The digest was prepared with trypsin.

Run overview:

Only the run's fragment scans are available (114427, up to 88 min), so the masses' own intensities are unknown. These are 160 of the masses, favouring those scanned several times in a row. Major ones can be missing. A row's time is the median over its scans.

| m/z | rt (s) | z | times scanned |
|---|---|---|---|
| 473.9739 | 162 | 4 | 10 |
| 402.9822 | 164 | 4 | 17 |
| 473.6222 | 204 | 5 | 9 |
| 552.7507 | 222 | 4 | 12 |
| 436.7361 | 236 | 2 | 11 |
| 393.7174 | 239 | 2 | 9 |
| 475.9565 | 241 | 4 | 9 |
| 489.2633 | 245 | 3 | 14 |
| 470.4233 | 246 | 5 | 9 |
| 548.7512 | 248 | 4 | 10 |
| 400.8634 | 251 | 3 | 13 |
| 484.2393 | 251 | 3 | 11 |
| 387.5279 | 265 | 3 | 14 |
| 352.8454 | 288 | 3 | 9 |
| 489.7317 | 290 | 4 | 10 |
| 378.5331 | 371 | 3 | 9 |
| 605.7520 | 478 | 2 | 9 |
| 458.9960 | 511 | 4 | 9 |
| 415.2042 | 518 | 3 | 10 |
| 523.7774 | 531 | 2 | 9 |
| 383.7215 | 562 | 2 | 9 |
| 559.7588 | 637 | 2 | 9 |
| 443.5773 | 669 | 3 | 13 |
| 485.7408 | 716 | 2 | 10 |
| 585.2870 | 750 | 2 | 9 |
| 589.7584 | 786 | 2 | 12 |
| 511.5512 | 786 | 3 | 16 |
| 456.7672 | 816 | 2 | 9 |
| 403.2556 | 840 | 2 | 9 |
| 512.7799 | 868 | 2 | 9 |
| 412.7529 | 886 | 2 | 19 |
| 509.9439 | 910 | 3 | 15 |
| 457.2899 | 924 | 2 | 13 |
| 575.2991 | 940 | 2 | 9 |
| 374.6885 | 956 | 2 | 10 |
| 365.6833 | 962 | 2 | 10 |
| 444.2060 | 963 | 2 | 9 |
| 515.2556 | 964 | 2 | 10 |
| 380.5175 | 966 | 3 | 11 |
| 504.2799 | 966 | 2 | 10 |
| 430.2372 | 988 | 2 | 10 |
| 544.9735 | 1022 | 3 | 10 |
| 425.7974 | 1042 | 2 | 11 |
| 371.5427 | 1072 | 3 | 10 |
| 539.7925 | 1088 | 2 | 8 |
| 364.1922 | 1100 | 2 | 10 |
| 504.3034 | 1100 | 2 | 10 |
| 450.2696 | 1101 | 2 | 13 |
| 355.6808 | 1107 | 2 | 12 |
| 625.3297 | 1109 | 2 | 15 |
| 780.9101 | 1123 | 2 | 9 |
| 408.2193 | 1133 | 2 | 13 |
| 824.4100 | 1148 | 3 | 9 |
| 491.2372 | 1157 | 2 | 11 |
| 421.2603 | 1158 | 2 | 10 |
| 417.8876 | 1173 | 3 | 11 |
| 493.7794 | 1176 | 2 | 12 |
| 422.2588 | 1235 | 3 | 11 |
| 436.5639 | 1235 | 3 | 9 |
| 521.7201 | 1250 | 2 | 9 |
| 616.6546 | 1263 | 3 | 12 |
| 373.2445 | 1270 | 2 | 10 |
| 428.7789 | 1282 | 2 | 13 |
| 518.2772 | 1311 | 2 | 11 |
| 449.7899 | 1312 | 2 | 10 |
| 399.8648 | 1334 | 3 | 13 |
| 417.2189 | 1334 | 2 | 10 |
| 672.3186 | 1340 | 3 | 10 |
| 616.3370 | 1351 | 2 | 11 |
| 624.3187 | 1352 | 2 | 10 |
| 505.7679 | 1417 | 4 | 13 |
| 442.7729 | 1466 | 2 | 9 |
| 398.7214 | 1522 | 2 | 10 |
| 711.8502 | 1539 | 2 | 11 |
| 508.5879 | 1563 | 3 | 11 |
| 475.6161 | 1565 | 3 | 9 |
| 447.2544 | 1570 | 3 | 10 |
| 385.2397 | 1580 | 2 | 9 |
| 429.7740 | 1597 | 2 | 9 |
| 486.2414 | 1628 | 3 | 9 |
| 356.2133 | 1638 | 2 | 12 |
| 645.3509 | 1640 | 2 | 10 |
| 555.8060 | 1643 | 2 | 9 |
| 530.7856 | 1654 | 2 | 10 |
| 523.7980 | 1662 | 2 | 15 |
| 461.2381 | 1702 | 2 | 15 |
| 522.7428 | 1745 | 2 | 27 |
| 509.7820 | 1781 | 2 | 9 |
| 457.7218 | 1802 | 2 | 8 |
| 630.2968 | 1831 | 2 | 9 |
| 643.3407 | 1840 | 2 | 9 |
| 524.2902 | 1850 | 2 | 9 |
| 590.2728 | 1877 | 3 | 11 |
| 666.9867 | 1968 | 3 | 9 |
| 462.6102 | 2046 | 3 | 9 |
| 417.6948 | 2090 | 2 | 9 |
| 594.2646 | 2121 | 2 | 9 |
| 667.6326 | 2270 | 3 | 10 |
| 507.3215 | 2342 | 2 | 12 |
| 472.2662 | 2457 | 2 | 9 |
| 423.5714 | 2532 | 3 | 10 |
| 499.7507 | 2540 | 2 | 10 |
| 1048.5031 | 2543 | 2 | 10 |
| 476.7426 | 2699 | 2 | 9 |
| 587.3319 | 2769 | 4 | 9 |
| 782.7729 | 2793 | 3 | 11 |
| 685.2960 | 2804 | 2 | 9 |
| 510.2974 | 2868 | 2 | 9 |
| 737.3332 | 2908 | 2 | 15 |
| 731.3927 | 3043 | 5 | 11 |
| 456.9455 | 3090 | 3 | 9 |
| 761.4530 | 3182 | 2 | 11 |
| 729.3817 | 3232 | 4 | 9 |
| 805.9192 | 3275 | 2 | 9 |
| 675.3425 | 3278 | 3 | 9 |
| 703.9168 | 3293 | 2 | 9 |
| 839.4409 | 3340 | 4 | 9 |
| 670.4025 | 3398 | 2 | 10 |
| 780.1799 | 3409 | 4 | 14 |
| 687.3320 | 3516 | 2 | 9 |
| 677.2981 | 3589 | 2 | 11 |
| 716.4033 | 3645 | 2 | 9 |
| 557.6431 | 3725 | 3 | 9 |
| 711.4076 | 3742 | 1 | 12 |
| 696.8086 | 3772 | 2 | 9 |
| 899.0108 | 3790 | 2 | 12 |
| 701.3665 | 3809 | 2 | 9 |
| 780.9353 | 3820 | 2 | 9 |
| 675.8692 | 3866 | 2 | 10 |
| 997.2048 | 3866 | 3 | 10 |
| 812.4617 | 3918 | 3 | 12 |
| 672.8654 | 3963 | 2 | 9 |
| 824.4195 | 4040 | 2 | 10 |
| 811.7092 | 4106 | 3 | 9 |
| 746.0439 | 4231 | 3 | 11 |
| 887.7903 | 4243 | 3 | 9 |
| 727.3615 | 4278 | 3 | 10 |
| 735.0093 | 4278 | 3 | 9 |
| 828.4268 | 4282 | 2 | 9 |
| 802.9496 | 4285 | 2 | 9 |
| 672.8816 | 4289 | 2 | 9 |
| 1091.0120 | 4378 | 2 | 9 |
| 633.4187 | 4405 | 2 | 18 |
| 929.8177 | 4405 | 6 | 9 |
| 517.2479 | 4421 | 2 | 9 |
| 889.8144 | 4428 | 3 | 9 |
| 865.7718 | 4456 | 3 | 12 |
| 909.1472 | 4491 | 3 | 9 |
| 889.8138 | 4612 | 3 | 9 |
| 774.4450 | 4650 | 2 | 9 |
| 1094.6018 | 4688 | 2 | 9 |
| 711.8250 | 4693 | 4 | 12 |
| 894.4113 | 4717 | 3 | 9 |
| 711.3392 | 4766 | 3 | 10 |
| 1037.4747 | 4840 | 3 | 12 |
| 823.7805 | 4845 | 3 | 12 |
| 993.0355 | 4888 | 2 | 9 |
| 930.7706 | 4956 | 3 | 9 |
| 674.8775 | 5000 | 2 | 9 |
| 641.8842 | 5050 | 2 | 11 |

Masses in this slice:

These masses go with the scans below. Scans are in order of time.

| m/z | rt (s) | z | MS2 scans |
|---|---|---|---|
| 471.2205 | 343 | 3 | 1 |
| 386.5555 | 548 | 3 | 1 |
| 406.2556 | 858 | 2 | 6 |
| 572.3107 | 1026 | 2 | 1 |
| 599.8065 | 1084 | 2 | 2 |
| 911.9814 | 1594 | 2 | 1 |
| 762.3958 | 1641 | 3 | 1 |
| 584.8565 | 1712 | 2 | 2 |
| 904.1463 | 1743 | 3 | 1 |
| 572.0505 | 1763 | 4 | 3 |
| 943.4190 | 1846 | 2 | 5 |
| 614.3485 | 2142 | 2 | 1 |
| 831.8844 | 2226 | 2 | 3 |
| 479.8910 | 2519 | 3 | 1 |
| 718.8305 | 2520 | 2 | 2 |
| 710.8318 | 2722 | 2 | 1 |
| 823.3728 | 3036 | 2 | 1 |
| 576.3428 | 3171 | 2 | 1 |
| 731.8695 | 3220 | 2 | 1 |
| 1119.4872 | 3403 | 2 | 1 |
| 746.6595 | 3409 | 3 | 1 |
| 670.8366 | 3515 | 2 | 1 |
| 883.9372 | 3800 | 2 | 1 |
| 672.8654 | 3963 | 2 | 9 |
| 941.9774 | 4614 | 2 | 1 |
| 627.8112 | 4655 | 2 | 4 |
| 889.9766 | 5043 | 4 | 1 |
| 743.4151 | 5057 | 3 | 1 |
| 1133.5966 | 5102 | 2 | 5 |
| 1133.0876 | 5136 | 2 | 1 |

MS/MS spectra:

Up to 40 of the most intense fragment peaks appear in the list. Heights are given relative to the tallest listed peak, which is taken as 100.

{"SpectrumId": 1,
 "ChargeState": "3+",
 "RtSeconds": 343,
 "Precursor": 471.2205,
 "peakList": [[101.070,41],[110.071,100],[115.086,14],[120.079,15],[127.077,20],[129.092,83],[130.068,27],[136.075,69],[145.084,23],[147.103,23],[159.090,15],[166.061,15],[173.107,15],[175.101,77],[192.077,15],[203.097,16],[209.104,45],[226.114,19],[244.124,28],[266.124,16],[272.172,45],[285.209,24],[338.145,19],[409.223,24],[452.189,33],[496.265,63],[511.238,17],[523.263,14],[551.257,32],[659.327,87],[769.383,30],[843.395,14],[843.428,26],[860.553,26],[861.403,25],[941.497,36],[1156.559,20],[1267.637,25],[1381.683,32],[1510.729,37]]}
Peptide candidates:
  AHENVW[Oxidation]YSHPR, strong, 90%
Assignments: imm(H) (110.071), imm(Y) (136.075), imm(W) (159.090), b(2) (209.104), y(2) (272.172), b(3) (338.145), b(4) (452.189), y(4) (496.265), a(5) (523.263), b(5) (551.257), y(5) (659.327), y(6)-H2O (843.395), y(6) (861.403)

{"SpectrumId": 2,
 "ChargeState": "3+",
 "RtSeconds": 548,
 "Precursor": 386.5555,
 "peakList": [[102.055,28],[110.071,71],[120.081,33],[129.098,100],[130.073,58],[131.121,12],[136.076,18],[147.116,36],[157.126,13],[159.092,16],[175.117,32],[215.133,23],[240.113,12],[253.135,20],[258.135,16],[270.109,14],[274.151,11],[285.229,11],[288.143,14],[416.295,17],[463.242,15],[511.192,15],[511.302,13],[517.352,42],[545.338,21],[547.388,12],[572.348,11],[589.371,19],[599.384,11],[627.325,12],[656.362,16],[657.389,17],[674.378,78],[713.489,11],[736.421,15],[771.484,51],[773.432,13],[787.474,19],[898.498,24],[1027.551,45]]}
Peptide candidates:
  LQEIEELRK, very strong, 99%
Assignments: imm(E) (102.055), y(1) (147.116), y(3) (416.295), y(4) (545.338), y(5)-H2O (656.362), y(5) (674.378), y(6) (787.474), y(7)-H2O (898.498), y(8)-NH3 (1027.551)

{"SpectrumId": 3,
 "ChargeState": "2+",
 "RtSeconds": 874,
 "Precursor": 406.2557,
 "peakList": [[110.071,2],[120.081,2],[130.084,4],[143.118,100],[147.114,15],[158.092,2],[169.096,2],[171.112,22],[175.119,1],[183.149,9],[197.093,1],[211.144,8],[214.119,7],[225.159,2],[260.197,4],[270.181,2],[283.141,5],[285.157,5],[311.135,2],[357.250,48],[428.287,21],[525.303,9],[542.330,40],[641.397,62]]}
Peptide candidates:
  GLVNAPIK, very strong, 99%
Assignments: a(2) (143.118), y(1) (147.114), int(AP) (169.096), b(2) (171.112), int(PI-CO) (183.149), int(PI) (211.144), int(VN) (214.119), y(2) (260.197), b(3) (270.181), int(NAP) (283.141), int(VNA) (285.157), y(3) (357.250), y(4) (428.287), y(5)-NH3 (525.303), y(5) (542.330), y(6) (641.397)

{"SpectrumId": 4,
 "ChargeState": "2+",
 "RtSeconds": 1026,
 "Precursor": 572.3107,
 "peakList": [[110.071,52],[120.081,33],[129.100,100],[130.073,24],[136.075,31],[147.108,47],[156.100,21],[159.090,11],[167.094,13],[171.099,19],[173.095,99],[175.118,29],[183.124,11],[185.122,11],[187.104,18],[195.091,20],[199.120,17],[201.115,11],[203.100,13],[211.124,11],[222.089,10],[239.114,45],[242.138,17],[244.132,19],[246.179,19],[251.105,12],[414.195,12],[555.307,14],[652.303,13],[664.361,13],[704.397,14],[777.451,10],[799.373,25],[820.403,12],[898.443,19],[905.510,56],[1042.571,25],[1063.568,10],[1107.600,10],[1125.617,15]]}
Peptide candidates:
  THGAIGDFVVK, very strong, 99%
Assignments: imm(H) (110.071), imm(F) (120.081), b(2) (239.114), y(2) (246.179), b(7) (652.303), y(6) (664.361), y(7) (777.451), b(8) (799.373), b(9) (898.443), y(9) (905.510), y(10) (1042.571)

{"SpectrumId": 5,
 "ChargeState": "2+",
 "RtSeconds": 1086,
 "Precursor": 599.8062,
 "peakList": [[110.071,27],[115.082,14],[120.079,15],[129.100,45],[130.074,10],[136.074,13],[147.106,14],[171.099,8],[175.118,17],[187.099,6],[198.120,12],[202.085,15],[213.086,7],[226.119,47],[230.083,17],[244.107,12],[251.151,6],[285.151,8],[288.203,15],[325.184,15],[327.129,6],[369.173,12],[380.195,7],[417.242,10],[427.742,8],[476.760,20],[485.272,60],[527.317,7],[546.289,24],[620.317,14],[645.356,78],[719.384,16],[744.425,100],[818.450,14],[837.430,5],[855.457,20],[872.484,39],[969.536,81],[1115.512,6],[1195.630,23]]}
Peptide candidates:
  NDPQVVEELR, very strong, 99%
Assignments: y(1) (175.118), a(2) (202.085), int(DP) (213.086), int(PQ) (226.119), y(2) (288.203), int(PQV) (325.184), b(3) (327.129), y(3) (417.242), y(7)-H2O++ (427.742), y(8)-NH3++ (476.760), y(8)++ (485.272), y(4) (546.289), y(5) (645.356), y(6) (744.425), y(7)-NH3 (855.457), y(7) (872.484), y(8) (969.536)

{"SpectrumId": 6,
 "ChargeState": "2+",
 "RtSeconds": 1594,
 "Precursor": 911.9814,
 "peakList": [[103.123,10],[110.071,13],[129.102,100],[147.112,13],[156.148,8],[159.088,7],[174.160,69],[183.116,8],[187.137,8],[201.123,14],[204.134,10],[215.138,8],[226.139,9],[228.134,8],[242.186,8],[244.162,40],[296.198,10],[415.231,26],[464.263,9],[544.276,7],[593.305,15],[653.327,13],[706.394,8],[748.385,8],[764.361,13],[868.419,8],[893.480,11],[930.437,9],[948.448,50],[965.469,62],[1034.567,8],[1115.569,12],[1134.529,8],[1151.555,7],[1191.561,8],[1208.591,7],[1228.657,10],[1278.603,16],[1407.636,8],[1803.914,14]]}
Peptide candidates:
  LNVHELSQLNESNVPK picked at isotope +2, strong, 90%
Assignments: imm(H) (110.071), y(1)-H2O (129.102), y(1) (147.112), b(2) (228.134), y(2) (244.162), b(4) (464.263), b(5) (593.305), b(6) (706.394), b(9) (1034.567), y(10) (1115.569), y(11) (1228.657)

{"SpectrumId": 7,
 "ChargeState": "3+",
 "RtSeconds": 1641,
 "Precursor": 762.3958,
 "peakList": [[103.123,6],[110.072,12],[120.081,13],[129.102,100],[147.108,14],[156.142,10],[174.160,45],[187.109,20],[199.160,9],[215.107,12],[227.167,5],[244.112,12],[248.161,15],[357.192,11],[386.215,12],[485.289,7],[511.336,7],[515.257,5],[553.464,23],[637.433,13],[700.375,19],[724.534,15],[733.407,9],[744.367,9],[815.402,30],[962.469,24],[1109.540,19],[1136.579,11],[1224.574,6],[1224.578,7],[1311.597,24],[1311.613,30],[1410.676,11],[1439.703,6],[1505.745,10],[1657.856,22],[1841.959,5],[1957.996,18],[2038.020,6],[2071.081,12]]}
Peptide candidates:
  DVIDGKPTNFAGSHLTVVADTK, strong, 90%
Assignments: imm(H) (110.072), imm(F) (120.081), y(1)-H2O (129.102), a(2) (187.109), y(2) (248.161), y(7) (733.407), b(14) (1439.703), y(16) (1657.856), y(19) (1957.996), b(20) (2038.020), y(20) (2071.081)

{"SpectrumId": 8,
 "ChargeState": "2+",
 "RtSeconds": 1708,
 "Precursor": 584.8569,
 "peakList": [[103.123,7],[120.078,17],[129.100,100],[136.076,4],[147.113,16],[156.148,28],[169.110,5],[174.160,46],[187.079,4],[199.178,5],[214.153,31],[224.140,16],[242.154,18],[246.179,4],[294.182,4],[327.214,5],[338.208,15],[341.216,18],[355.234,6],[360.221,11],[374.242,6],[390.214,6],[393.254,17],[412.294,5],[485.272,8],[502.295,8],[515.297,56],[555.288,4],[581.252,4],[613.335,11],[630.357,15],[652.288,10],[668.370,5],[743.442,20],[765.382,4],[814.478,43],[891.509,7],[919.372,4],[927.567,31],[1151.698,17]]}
Peptide candidates:
  QLIALQQNIK, very strong, 99%
Assignments: y(1) (147.113), a(2) (214.153), b(2)-H2O (224.140), b(2) (242.154), b(3)-NH3 (338.208), b(3) (355.234), y(3) (374.242), y(4)-NH3 (485.272), y(4) (502.295), y(5)-NH3 (613.335), y(5) (630.357), y(6) (743.442), y(7) (814.478), b(8)-H2O (891.509), y(8) (927.567)

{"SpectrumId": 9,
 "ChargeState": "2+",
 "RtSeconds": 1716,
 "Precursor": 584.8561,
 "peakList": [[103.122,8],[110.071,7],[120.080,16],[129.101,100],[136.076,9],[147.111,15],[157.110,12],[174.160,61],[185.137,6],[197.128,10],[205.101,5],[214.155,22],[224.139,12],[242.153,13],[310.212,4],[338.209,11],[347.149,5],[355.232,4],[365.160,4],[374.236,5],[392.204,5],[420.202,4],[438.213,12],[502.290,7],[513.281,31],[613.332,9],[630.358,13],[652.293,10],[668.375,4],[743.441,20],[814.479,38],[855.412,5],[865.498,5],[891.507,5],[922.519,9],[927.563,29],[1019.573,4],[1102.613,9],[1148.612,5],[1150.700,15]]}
Same precursor as scan 8 and at about the same time. Recurring here: scan 8's b(3), y(1), y(3), y(4), y(5), y(6), y(7) and y(8).
Peptide candidates:
  QLIALQQNIK, very strong, 99%
Assignments: y(1)-H2O (129.101), y(1) (147.111), a(2) (214.155), b(2)-H2O (224.139), b(2) (242.153), b(3)-NH3 (338.209), b(3) (355.232), y(3) (374.236), y(4) (502.290), y(5)-NH3 (613.332), y(5) (630.358), y(6) (743.441), y(7) (814.479), b(8)-H2O (891.507), y(8) (927.563)

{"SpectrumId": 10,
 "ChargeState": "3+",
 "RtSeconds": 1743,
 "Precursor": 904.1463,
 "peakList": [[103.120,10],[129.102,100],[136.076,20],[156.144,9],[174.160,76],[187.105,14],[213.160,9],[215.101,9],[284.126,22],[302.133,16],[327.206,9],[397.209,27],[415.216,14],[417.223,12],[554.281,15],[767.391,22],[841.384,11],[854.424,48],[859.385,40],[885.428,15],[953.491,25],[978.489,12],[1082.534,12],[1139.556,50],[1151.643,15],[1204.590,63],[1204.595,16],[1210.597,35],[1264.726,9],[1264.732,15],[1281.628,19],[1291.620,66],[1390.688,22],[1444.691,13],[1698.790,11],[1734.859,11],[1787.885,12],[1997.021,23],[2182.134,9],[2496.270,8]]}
Peptide candidates:
  VLNAEGKPLATGIYAAGEVSGGVHGANR picked at isotope +2, very strong, 99%
Assignments: imm(Y) (136.076), b(2) (213.160), b(3) (327.206), y(4) (417.223), y(5) (554.281), y(8) (767.391), y(9) (854.424), y(19)-NH3++ (885.428), y(10) (953.491), y(11) (1082.534), y(12) (1139.556), b(12) (1151.643), y(13) (1210.597), b(13) (1264.726), y(14) (1281.628), y(15) (1444.691), y(21) (1997.021), y(23) (2182.134), y(26) (2496.270)

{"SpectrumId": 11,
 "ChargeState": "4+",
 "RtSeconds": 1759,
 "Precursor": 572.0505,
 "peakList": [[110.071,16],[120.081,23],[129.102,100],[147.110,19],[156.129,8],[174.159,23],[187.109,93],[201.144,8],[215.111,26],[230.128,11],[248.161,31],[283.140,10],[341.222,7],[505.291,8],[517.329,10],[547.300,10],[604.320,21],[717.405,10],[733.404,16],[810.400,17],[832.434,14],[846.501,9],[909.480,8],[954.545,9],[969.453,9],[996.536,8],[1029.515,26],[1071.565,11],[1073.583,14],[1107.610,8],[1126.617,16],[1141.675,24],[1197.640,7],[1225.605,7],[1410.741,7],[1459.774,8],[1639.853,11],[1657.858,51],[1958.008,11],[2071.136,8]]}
Same neutral mass as scan 7, at another charge, but 2 min later. Shared peaks include that scan's y(2), y(7), y(16) and y(19).
Peptide candidates:
  DVIDGKPTNFAGSHLTVVADTK, strong, 90%
Assignments: imm(H) (110.071), imm(F) (120.081), y(1)-H2O (129.102), y(1) (147.110), a(2) (187.109), y(2) (248.161), y(7) (733.404), y(8) (846.501), y(14) (1459.774), y(16)-H2O (1639.853), y(16) (1657.858), y(19) (1958.008)

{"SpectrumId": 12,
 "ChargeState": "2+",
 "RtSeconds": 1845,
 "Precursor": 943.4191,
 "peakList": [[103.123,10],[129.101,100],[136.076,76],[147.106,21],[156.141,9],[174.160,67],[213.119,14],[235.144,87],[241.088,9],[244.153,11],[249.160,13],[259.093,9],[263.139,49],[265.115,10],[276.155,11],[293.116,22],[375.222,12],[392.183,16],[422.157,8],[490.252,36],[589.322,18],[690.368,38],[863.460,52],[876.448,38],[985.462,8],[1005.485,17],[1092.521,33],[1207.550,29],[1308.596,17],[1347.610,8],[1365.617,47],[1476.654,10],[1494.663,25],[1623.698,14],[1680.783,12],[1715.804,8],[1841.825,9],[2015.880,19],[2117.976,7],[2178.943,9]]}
Peptide candidates:
  VYEEGTDSEWTVDVEK, very strong, 99%
Assignments: y(1)-H2O (129.101), imm(Y) (136.076), a(2) (235.144), int(EE) (259.093), b(2) (263.139), y(2) (276.155), int(YE) (293.116), y(3) (375.222), b(3) (392.183), int(YEE) (422.157), y(4) (490.252), y(5) (589.322), y(6) (690.368), y(7) (876.448), y(8) (1005.485), y(9) (1092.521), y(10) (1207.550), y(11) (1308.596), y(12)-H2O (1347.610), y(12) (1365.617), y(13)-H2O (1476.654), y(13) (1494.663), y(14) (1623.698)

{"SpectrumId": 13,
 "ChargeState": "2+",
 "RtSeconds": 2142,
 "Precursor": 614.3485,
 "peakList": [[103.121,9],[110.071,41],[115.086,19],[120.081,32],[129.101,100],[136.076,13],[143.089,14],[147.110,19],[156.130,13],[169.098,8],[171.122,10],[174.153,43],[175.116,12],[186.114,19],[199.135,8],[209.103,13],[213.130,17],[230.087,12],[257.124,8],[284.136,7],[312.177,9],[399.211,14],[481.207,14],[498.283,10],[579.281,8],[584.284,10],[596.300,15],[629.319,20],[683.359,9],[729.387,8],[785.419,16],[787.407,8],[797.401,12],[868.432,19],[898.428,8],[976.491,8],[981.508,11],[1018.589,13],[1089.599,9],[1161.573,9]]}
Peptide candidates:
  HADIFVNALVK picked at isotope +1, very strong, 99%
Assignments: imm(H) (110.071), imm(F) (120.081), y(1)-H2O (129.101), b(2) (209.103), b(5) (584.284), b(6) (683.359), b(7) (797.401), b(8) (868.432), b(9) (981.508), y(9) (1018.589)

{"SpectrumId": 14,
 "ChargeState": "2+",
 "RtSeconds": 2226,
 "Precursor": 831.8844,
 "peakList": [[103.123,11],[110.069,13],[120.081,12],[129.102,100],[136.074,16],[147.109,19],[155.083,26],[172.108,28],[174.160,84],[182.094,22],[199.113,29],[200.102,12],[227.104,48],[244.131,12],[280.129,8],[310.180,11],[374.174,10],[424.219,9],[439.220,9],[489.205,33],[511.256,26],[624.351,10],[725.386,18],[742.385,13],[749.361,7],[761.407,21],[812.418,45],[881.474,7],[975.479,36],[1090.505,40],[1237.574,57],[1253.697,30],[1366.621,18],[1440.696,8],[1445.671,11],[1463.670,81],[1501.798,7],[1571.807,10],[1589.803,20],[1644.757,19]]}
Peptide candidates:
  QAPEFDYSTLSNYK, very strong, 99%
Assignments: imm(F) (120.081), y(1)-H2O (129.102), imm(Y) (136.074), a(2) (172.108), b(2)-H2O (182.094), b(2) (200.102), int(PE) (227.104), b(3)-NH3 (280.129), y(2) (310.180), int(PEF) (374.174), y(3) (424.219), y(4) (511.256), y(6) (725.386), y(7) (812.418), y(8) (975.479), y(9) (1090.505), y(10) (1237.574), y(11) (1366.621), y(12)-H2O (1445.671), y(12) (1463.670)

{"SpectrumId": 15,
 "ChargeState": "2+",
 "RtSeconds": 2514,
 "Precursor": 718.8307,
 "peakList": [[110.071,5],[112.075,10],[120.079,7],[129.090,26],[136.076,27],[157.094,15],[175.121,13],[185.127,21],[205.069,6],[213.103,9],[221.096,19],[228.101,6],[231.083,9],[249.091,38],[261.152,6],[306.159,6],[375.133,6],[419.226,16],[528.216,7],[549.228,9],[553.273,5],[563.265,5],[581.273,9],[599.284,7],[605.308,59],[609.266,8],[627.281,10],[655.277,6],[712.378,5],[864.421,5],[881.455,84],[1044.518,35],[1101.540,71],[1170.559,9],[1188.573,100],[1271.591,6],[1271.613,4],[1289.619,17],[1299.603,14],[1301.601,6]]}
Peptide candidates:
  M[Oxidation]TSGYYLGEIMR, very strong, 99%
Assignments: imm(Y) (136.076), y(1) (175.121), a(2) (221.096), b(2)-H2O (231.083), b(2) (249.091), y(2) (306.159), b(4)-H2O (375.133), y(5) (605.308), b(6)-CH4SO (655.277), y(7)-NH3 (864.421), y(7) (881.455), y(8) (1044.518), y(9) (1101.540), y(10)-H2O (1170.559), y(10) (1188.573), y(11)-H2O (1271.613), y(11) (1289.619)

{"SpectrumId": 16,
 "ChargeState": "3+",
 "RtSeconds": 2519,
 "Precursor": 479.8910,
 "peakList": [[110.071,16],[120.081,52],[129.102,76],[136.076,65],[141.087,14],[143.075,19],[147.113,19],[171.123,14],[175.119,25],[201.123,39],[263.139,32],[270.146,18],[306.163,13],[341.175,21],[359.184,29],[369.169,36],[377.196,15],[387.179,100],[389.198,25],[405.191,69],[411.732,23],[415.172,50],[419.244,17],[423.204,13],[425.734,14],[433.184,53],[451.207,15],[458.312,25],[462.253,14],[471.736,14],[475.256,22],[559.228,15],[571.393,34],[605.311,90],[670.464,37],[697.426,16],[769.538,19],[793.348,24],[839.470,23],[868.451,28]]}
Peptide candidates:
  M[Oxidation]TSGYYLGEIMR picked at isotope +1, moderate, 65%
Assignments: imm(Y) (136.076), y(1) (175.119), y(2) (306.163), y(3) (419.244), y(5) (605.311)

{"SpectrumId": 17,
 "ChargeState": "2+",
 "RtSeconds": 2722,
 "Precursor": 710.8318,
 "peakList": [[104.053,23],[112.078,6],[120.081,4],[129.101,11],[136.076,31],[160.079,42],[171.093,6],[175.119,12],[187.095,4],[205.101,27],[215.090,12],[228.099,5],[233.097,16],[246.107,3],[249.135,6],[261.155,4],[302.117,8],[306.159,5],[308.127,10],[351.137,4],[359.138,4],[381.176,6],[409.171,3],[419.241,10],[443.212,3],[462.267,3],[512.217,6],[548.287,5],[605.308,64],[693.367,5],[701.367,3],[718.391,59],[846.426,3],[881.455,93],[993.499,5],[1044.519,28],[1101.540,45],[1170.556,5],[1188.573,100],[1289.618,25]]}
Compared with scan 15, this peptide measures about 16.00 Da lighter. Recurring here: that scan's y(1), y(2), y(5), y(7), y(8), y(9), y(10) and y(11). Moved by the same mass: that scan's b(2) to 233.097.
Peptide candidates:
  MTSGYYLGEIMR, very strong, 99%
Assignments: imm(M) (104.053), imm(Y) (136.076), y(1) (175.119), a(2) (205.101), int(TSG-H2O) (228.099), b(2) (233.097), int(TSG) (246.107), b(3)-H2O (302.117), y(2) (306.159), int(SGY) (308.127), b(4)-H2O (359.138), int(TSGY) (409.171), y(3) (419.241), y(4) (548.287), y(5) (605.308), y(6)-NH3 (701.367), y(6) (718.391), y(7) (881.455), y(8) (1044.519), y(9) (1101.540), y(10)-H2O (1170.556), y(10) (1188.573), y(11) (1289.618)

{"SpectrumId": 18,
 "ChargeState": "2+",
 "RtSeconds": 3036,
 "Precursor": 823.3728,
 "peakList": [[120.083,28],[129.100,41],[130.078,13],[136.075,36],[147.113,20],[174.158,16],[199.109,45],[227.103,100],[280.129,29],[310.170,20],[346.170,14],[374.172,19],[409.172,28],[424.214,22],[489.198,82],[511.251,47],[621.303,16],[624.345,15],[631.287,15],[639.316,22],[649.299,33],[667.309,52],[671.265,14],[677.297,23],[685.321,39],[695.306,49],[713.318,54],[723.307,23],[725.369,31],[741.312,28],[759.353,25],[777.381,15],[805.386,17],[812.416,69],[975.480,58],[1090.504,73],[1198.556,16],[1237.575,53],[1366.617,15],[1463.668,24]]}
Compared with scan 14, this peptide measures about 17.02 Da lighter. The peaks in common include that scan's y(3), y(4), y(7), y(8), y(9), y(10), y(11) and y(12).
Peptide candidates:
  [Gln->pyro-Glu]-QAPEFDYSTLSNYK, very strong, 99%
Assignments: imm(F) (120.083), imm(Y) (136.075), y(1) (147.113), int(PE-CO) (199.109), int(PE) (227.103), b(3) (280.129), int(PEF) (374.172), b(4) (409.172), y(3) (424.214), int(PEFD) (489.198), y(4) (511.251), b(6) (671.265), y(7) (812.416), y(8) (975.480), y(9) (1090.504), y(10) (1237.575), y(11) (1366.617), y(12) (1463.668)

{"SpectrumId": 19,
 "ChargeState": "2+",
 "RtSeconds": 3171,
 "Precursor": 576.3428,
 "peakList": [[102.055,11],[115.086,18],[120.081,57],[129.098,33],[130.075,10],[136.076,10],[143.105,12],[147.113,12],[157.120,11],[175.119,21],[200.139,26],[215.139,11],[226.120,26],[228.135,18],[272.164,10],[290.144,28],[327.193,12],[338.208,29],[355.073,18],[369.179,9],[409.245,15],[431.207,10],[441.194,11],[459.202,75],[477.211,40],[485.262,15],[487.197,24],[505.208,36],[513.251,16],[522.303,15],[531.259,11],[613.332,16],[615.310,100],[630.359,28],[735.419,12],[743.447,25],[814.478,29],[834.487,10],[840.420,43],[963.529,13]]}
Against scan 9, this peptide measures about 17.03 Da lighter. Shared peaks include scan 9's y(1), y(5), y(6) and y(7). Moved by the same mass: that scan's b(3) to 338.208.
Peptide candidates:
  [Gln->pyro-Glu]-QLIALQQNIK, strong, 90%
Assignments: y(1) (147.113), b(3) (338.208), b(4) (409.245), y(5)-NH3 (613.332), y(5) (630.359), y(6) (743.447), y(7) (814.478)

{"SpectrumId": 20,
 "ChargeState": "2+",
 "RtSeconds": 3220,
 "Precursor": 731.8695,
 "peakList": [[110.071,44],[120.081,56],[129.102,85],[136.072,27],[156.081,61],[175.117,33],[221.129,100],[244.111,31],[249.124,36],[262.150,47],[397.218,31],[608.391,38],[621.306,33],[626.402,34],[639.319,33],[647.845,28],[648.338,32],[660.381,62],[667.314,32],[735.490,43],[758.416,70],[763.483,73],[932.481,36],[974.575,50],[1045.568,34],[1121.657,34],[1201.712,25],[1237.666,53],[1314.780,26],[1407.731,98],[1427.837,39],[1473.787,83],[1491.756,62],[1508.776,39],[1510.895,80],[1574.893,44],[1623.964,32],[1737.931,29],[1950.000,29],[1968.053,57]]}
Peptide candidates: no confident match

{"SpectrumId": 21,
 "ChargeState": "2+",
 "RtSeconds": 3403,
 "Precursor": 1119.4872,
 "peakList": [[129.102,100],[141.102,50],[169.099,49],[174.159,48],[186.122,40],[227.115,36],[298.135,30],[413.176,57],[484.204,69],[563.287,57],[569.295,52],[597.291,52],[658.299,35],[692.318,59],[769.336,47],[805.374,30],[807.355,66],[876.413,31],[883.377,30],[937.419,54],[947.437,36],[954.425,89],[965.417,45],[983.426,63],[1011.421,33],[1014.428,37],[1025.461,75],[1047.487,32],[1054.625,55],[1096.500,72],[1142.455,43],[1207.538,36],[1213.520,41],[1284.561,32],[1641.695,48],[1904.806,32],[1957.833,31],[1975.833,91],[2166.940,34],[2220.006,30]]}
Peptide candidates:
  APEGELGDNMQAAFDEGKDLM, very strong, 99%
Assignments: a(2) (141.102), b(2) (169.099), int(GK) (186.122), b(3) (298.135), b(5) (484.204), y(5) (563.287), a(6) (569.295), b(6) (597.291), b(8) (769.336), y(7) (807.355), b(9) (883.377), y(8) (954.425), b(10) (1014.428), y(9) (1025.461), y(10) (1096.500), y(11)-NH3 (1207.538), b(12) (1213.520), b(13) (1284.561), y(15) (1641.695), b(19)-H2O (1957.833), b(19) (1975.833), y(20) (2166.940)

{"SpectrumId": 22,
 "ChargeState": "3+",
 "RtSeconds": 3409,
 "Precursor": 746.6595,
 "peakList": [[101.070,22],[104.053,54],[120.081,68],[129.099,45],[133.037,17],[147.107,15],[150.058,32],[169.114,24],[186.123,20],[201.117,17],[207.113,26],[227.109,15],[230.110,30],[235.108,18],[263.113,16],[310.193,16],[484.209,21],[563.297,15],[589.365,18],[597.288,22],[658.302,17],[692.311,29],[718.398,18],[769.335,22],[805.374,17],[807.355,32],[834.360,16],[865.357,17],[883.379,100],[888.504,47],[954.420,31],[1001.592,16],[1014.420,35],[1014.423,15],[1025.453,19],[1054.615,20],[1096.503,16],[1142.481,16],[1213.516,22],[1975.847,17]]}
The same neutral mass as scan 21, in a different charge state and at about the same time. Recurring here: scan 21's b(9), b(10), b(12), b(19), y(7), y(8), y(9) and y(10).
Peptide candidates:
  APEGELGDNMQAAFDEGKDLM, very strong, 98%
Assignments: imm(Q) (101.070), imm(M) (104.053), imm(F) (120.081), y(1) (150.058), int(GK) (186.123), b(6) (597.288), b(8) (769.335), y(7) (807.355), b(9) (883.379), y(8) (954.420), b(10) (1014.420), y(9) (1025.453), y(10) (1096.503), b(11) (1142.481), b(12) (1213.516), b(19) (1975.847)

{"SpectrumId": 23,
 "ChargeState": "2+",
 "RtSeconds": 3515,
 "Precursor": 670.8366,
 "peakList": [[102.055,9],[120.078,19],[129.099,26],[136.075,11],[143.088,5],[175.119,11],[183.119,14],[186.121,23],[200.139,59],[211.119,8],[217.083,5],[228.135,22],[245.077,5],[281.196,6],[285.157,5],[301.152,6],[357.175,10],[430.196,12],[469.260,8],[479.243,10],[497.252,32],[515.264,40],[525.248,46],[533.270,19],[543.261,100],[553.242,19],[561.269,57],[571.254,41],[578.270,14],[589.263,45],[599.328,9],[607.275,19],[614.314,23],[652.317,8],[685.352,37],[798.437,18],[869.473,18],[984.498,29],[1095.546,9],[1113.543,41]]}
Peptide candidates:
  NLEDAIAALEN[Ammonia-loss]GK, moderate, 75%
Assignments: imm(E) (102.055), a(2) (200.139), b(2) (228.135), y(3) (301.152), b(3) (357.175), y(4) (430.196), y(6) (614.314), y(7) (685.352), y(8) (798.437), y(9) (869.473), y(10) (984.498), y(11) (1113.543)

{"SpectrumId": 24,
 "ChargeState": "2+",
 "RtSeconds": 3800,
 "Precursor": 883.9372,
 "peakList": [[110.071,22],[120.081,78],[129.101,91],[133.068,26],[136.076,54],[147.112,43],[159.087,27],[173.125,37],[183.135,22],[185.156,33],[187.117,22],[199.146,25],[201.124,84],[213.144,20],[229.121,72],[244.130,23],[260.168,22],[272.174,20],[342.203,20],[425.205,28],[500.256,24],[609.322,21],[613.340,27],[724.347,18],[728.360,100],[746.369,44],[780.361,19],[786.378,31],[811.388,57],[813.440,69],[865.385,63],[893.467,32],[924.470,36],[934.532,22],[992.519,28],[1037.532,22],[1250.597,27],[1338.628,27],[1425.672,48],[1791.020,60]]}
Peptide candidates:
  DIISGDELLSDAYDLK, very strong, 99%
Assignments: y(1)-H2O (129.101), imm(Y) (136.076), y(1) (147.112), a(2) (201.124), b(2) (229.121), b(3) (342.203), y(5) (609.322), y(6) (724.347), y(7) (811.388), y(8) (924.470), y(9) (1037.532), y(12) (1338.628), y(13) (1425.672)

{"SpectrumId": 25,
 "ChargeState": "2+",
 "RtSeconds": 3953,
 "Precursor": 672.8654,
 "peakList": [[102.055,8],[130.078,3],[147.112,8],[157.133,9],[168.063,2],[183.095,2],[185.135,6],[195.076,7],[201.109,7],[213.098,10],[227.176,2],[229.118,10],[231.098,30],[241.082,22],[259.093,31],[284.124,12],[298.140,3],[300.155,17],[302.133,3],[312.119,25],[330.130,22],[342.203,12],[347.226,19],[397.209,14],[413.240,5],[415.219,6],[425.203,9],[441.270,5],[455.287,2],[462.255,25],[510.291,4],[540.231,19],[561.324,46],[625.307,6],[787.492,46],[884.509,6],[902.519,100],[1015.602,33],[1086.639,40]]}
Peptide candidates:
  EEALDLIVDSIK, very strong, 99%
Assignments: a(1) (102.055), y(1) (147.112), int(LI) (227.176), int(LD) (229.118), a(2) (231.098), b(2)-H2O (241.082), b(2) (259.093), int(ALD) (300.155), a(3) (302.133), b(3)-H2O (312.119), b(3) (330.130), int(LDL) (342.203), y(3) (347.226), int(ALDL) (413.240), int(IVDS) (415.219), b(4)-H2O (425.203), int(DLIV) (441.270), int(LDLI) (455.287), y(4) (462.255), b(5)-H2O (540.231), y(5) (561.324), y(7) (787.492), y(8)-H2O (884.509), y(8) (902.519), y(9) (1015.602), y(10) (1086.639)

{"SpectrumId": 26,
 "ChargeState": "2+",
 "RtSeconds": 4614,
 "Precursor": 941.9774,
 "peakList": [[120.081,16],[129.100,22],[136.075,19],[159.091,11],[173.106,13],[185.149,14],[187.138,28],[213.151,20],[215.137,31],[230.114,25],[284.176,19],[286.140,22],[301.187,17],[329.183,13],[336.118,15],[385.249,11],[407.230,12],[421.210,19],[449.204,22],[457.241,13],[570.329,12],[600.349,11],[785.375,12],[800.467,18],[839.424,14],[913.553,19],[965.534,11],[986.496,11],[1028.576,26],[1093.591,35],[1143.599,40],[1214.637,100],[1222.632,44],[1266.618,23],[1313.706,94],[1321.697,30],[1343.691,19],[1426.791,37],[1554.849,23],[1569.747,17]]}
Peptide candidates:
  TIVPEEDLFFGLDPYK, moderate, 80%
Assignments: imm(F) (120.081), y(1)-H2O (129.100), imm(Y) (136.075), b(2) (215.137), y(3) (407.230), y(13)++ (785.375), y(7) (839.424), y(8) (986.496), b(12)-H2O (1343.691), y(13) (1569.747)

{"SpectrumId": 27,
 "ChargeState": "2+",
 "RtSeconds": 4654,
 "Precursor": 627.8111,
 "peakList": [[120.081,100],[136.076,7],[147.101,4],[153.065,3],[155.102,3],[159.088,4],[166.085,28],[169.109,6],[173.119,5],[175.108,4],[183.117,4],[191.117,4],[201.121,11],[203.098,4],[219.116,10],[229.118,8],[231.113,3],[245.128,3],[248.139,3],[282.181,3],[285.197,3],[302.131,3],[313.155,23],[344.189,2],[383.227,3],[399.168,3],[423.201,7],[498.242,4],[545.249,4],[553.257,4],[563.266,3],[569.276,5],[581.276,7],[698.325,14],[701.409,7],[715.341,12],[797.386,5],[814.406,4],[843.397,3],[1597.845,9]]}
Peptide candidates:
  VEANGPFVQFF, very strong, 99%
Assignments: imm(F) (120.081), y(1) (166.085), a(2) (201.121), b(2) (229.118), int(PF) (245.128), y(2) (313.155), y(3)-H2O (423.201), b(7) (715.341), b(8)-NH3 (797.386), b(8) (814.406)

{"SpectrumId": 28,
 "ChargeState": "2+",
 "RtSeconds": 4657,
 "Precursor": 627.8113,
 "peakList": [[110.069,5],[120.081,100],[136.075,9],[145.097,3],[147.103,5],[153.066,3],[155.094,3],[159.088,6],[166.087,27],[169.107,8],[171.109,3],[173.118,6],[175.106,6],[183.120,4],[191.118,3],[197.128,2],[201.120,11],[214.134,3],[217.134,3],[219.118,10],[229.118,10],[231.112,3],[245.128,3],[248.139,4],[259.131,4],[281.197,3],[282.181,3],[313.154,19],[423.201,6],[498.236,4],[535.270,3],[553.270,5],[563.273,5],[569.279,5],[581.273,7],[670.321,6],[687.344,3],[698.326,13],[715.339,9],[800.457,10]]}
The same precursor as scan 27 and at about the same time. Recurring here: scan 27's b(2), b(7), y(1) and y(2).
Peptide candidates:
  VEANGPFVQFF, very strong, 99%
Assignments: imm(F) (120.081), y(1) (166.087), a(2) (201.120), int(PF-CO) (217.134), b(2) (229.118), int(PF) (245.128), y(2) (313.154), y(3)-H2O (423.201), y(5)-NH3 (670.321), y(5) (687.344), b(7) (715.339)

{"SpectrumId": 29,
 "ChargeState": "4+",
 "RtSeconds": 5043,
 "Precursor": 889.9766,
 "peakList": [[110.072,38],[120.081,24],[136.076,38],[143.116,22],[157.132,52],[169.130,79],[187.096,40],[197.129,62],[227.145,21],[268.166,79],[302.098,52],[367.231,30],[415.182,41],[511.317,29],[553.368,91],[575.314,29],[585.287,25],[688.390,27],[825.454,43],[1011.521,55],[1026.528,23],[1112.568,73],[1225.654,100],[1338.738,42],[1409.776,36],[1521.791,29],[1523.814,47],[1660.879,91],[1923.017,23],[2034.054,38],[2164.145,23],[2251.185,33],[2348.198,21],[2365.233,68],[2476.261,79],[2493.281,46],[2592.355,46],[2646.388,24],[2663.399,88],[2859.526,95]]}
Peptide candidates:
  IALGEDVPVAVQNSIQYVHNAILTGEHIEVT[Formyl]AK, moderate, 80%
Assignments: imm(H) (110.072), imm(Y) (136.076), a(2) (157.132), int(VP) (197.129), int(PVA) (268.166), int(GED) (302.098), y(5) (575.314), y(6) (688.390), y(7) (825.454), y(9) (1011.521), y(10) (1112.568), y(11) (1225.654), y(12) (1338.738), y(13) (1409.776), y(14) (1523.814), y(15) (1660.879), y(17) (1923.017), b(19) (2034.054), y(19) (2164.145), y(20) (2251.185), y(21)-NH3 (2348.198), y(21) (2365.233), y(22)-NH3 (2476.261), y(22) (2493.281), y(23) (2592.355), y(24)-NH3 (2646.388), y(24) (2663.399), y(26) (2859.526)

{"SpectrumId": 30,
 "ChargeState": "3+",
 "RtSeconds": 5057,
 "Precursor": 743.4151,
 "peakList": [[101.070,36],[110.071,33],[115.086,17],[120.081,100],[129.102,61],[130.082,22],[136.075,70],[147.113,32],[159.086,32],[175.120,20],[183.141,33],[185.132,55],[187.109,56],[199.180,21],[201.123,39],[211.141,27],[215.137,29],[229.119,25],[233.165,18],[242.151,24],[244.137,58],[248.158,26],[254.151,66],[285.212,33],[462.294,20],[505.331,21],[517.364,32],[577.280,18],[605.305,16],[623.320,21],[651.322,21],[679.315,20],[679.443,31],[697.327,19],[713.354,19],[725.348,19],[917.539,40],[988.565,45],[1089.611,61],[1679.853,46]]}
Peptide candidates:
  ASLILADAGLDVTADNLLTLTK, strong, 90%
Assignments: y(1)-H2O (129.102), y(1) (147.113), int(AGL) (242.151), y(2) (248.158), b(3)-H2O (254.151), y(4) (462.294), y(8) (917.539), y(9) (988.565), y(10) (1089.611)

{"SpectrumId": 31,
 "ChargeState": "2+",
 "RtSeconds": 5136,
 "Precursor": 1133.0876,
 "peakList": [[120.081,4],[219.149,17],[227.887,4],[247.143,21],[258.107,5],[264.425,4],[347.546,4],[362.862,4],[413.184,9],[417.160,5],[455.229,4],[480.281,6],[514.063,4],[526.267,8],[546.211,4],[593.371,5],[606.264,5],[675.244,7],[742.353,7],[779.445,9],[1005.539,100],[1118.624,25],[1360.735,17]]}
Peptide candidates:
  VFITDEAEELIPEWLSFVK, strong, 90%
Assignments: imm(F) (120.081), a(2) (219.149), b(2) (247.143), int(PEW) (413.184), int(TDEA) (417.160), y(4) (480.281), int(IPEW) (526.267), y(5) (593.371), y(6) (779.445), y(8) (1005.539), y(9) (1118.624)

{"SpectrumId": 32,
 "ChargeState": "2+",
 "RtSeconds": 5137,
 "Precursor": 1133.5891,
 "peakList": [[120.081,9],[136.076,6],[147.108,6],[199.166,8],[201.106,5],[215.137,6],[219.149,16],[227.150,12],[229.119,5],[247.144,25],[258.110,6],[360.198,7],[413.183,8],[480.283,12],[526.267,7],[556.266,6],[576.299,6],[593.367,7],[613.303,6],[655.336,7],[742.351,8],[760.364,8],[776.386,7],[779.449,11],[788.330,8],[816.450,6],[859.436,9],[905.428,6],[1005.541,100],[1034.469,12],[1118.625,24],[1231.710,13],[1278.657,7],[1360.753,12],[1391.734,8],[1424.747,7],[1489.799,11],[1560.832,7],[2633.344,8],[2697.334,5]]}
Peptide candidates:
  VFITDEAEELIPEWLSFVK picked at isotope +1, very strong, 99%
Assignments: imm(F) (120.081), a(2) (219.149), b(2) (247.144), int(PEW) (413.183), y(4) (480.283), int(IPEW) (526.267), b(5) (576.299), y(5) (593.367), int(PEWLS) (613.303), int(PEWLSF) (760.364), b(7) (776.386), y(6) (779.449), b(8) (905.428), y(8) (1005.541), b(9) (1034.469), y(9) (1118.625), y(10) (1231.710), y(11) (1360.753), y(12) (1489.799), y(13) (1560.832)

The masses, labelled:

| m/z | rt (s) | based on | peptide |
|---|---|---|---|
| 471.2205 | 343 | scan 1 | AHENVW[Oxidation]YSHPR |
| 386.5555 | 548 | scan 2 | LQEIEELRK |
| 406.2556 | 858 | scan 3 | GLVNAPIK |
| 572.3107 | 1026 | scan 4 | THGAIGDFVVK |
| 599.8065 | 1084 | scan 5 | NDPQVVEELR |
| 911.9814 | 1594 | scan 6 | LNVHELSQLNESNVPK picked at isotope +2 |
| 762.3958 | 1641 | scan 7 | DVIDGKPTNFAGSHLTVVADTK |
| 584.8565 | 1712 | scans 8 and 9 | QLIALQQNIK |
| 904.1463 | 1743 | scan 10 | VLNAEGKPLATGIYAAGEVSGGVHGANR picked at isotope +2 |
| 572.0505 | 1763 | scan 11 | DVIDGKPTNFAGSHLTVVADTK |
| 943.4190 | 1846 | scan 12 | VYEEGTDSEWTVDVEK |
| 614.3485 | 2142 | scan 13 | HADIFVNALVK picked at isotope +1 |
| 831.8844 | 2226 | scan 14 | QAPEFDYSTLSNYK |
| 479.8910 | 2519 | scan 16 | M[Oxidation]TSGYYLGEIMR picked at isotope +1 (uncertain) |
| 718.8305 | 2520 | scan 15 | M[Oxidation]TSGYYLGEIMR |
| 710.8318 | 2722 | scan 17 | MTSGYYLGEIMR |
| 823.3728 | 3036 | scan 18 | [Gln->pyro-Glu]-QAPEFDYSTLSNYK |
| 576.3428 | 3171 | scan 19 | [Gln->pyro-Glu]-QLIALQQNIK |
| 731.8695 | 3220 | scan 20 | not assigned |
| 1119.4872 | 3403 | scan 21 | APEGELGDNMQAAFDEGKDLM |
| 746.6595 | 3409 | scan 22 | APEGELGDNMQAAFDEGKDLM |
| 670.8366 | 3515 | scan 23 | NLEDAIAALEN[Ammonia-loss]GK (uncertain) |
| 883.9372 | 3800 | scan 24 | DIISGDELLSDAYDLK |
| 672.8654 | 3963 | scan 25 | EEALDLIVDSIK |
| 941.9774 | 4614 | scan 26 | TIVPEEDLFFGLDPYK (uncertain) |
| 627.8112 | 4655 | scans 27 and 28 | VEANGPFVQFF |
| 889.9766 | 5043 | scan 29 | IALGEDVPVAVQNSIQYVHNAILTGEHIEVT[Formyl]AK (uncertain) |
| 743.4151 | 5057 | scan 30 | ASLILADAGLDVTADNLLTLTK |
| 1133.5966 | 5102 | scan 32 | VFITDEAEELIPEWLSFVK picked at isotope +1 |
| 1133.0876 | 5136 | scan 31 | VFITDEAEELIPEWLSFVK |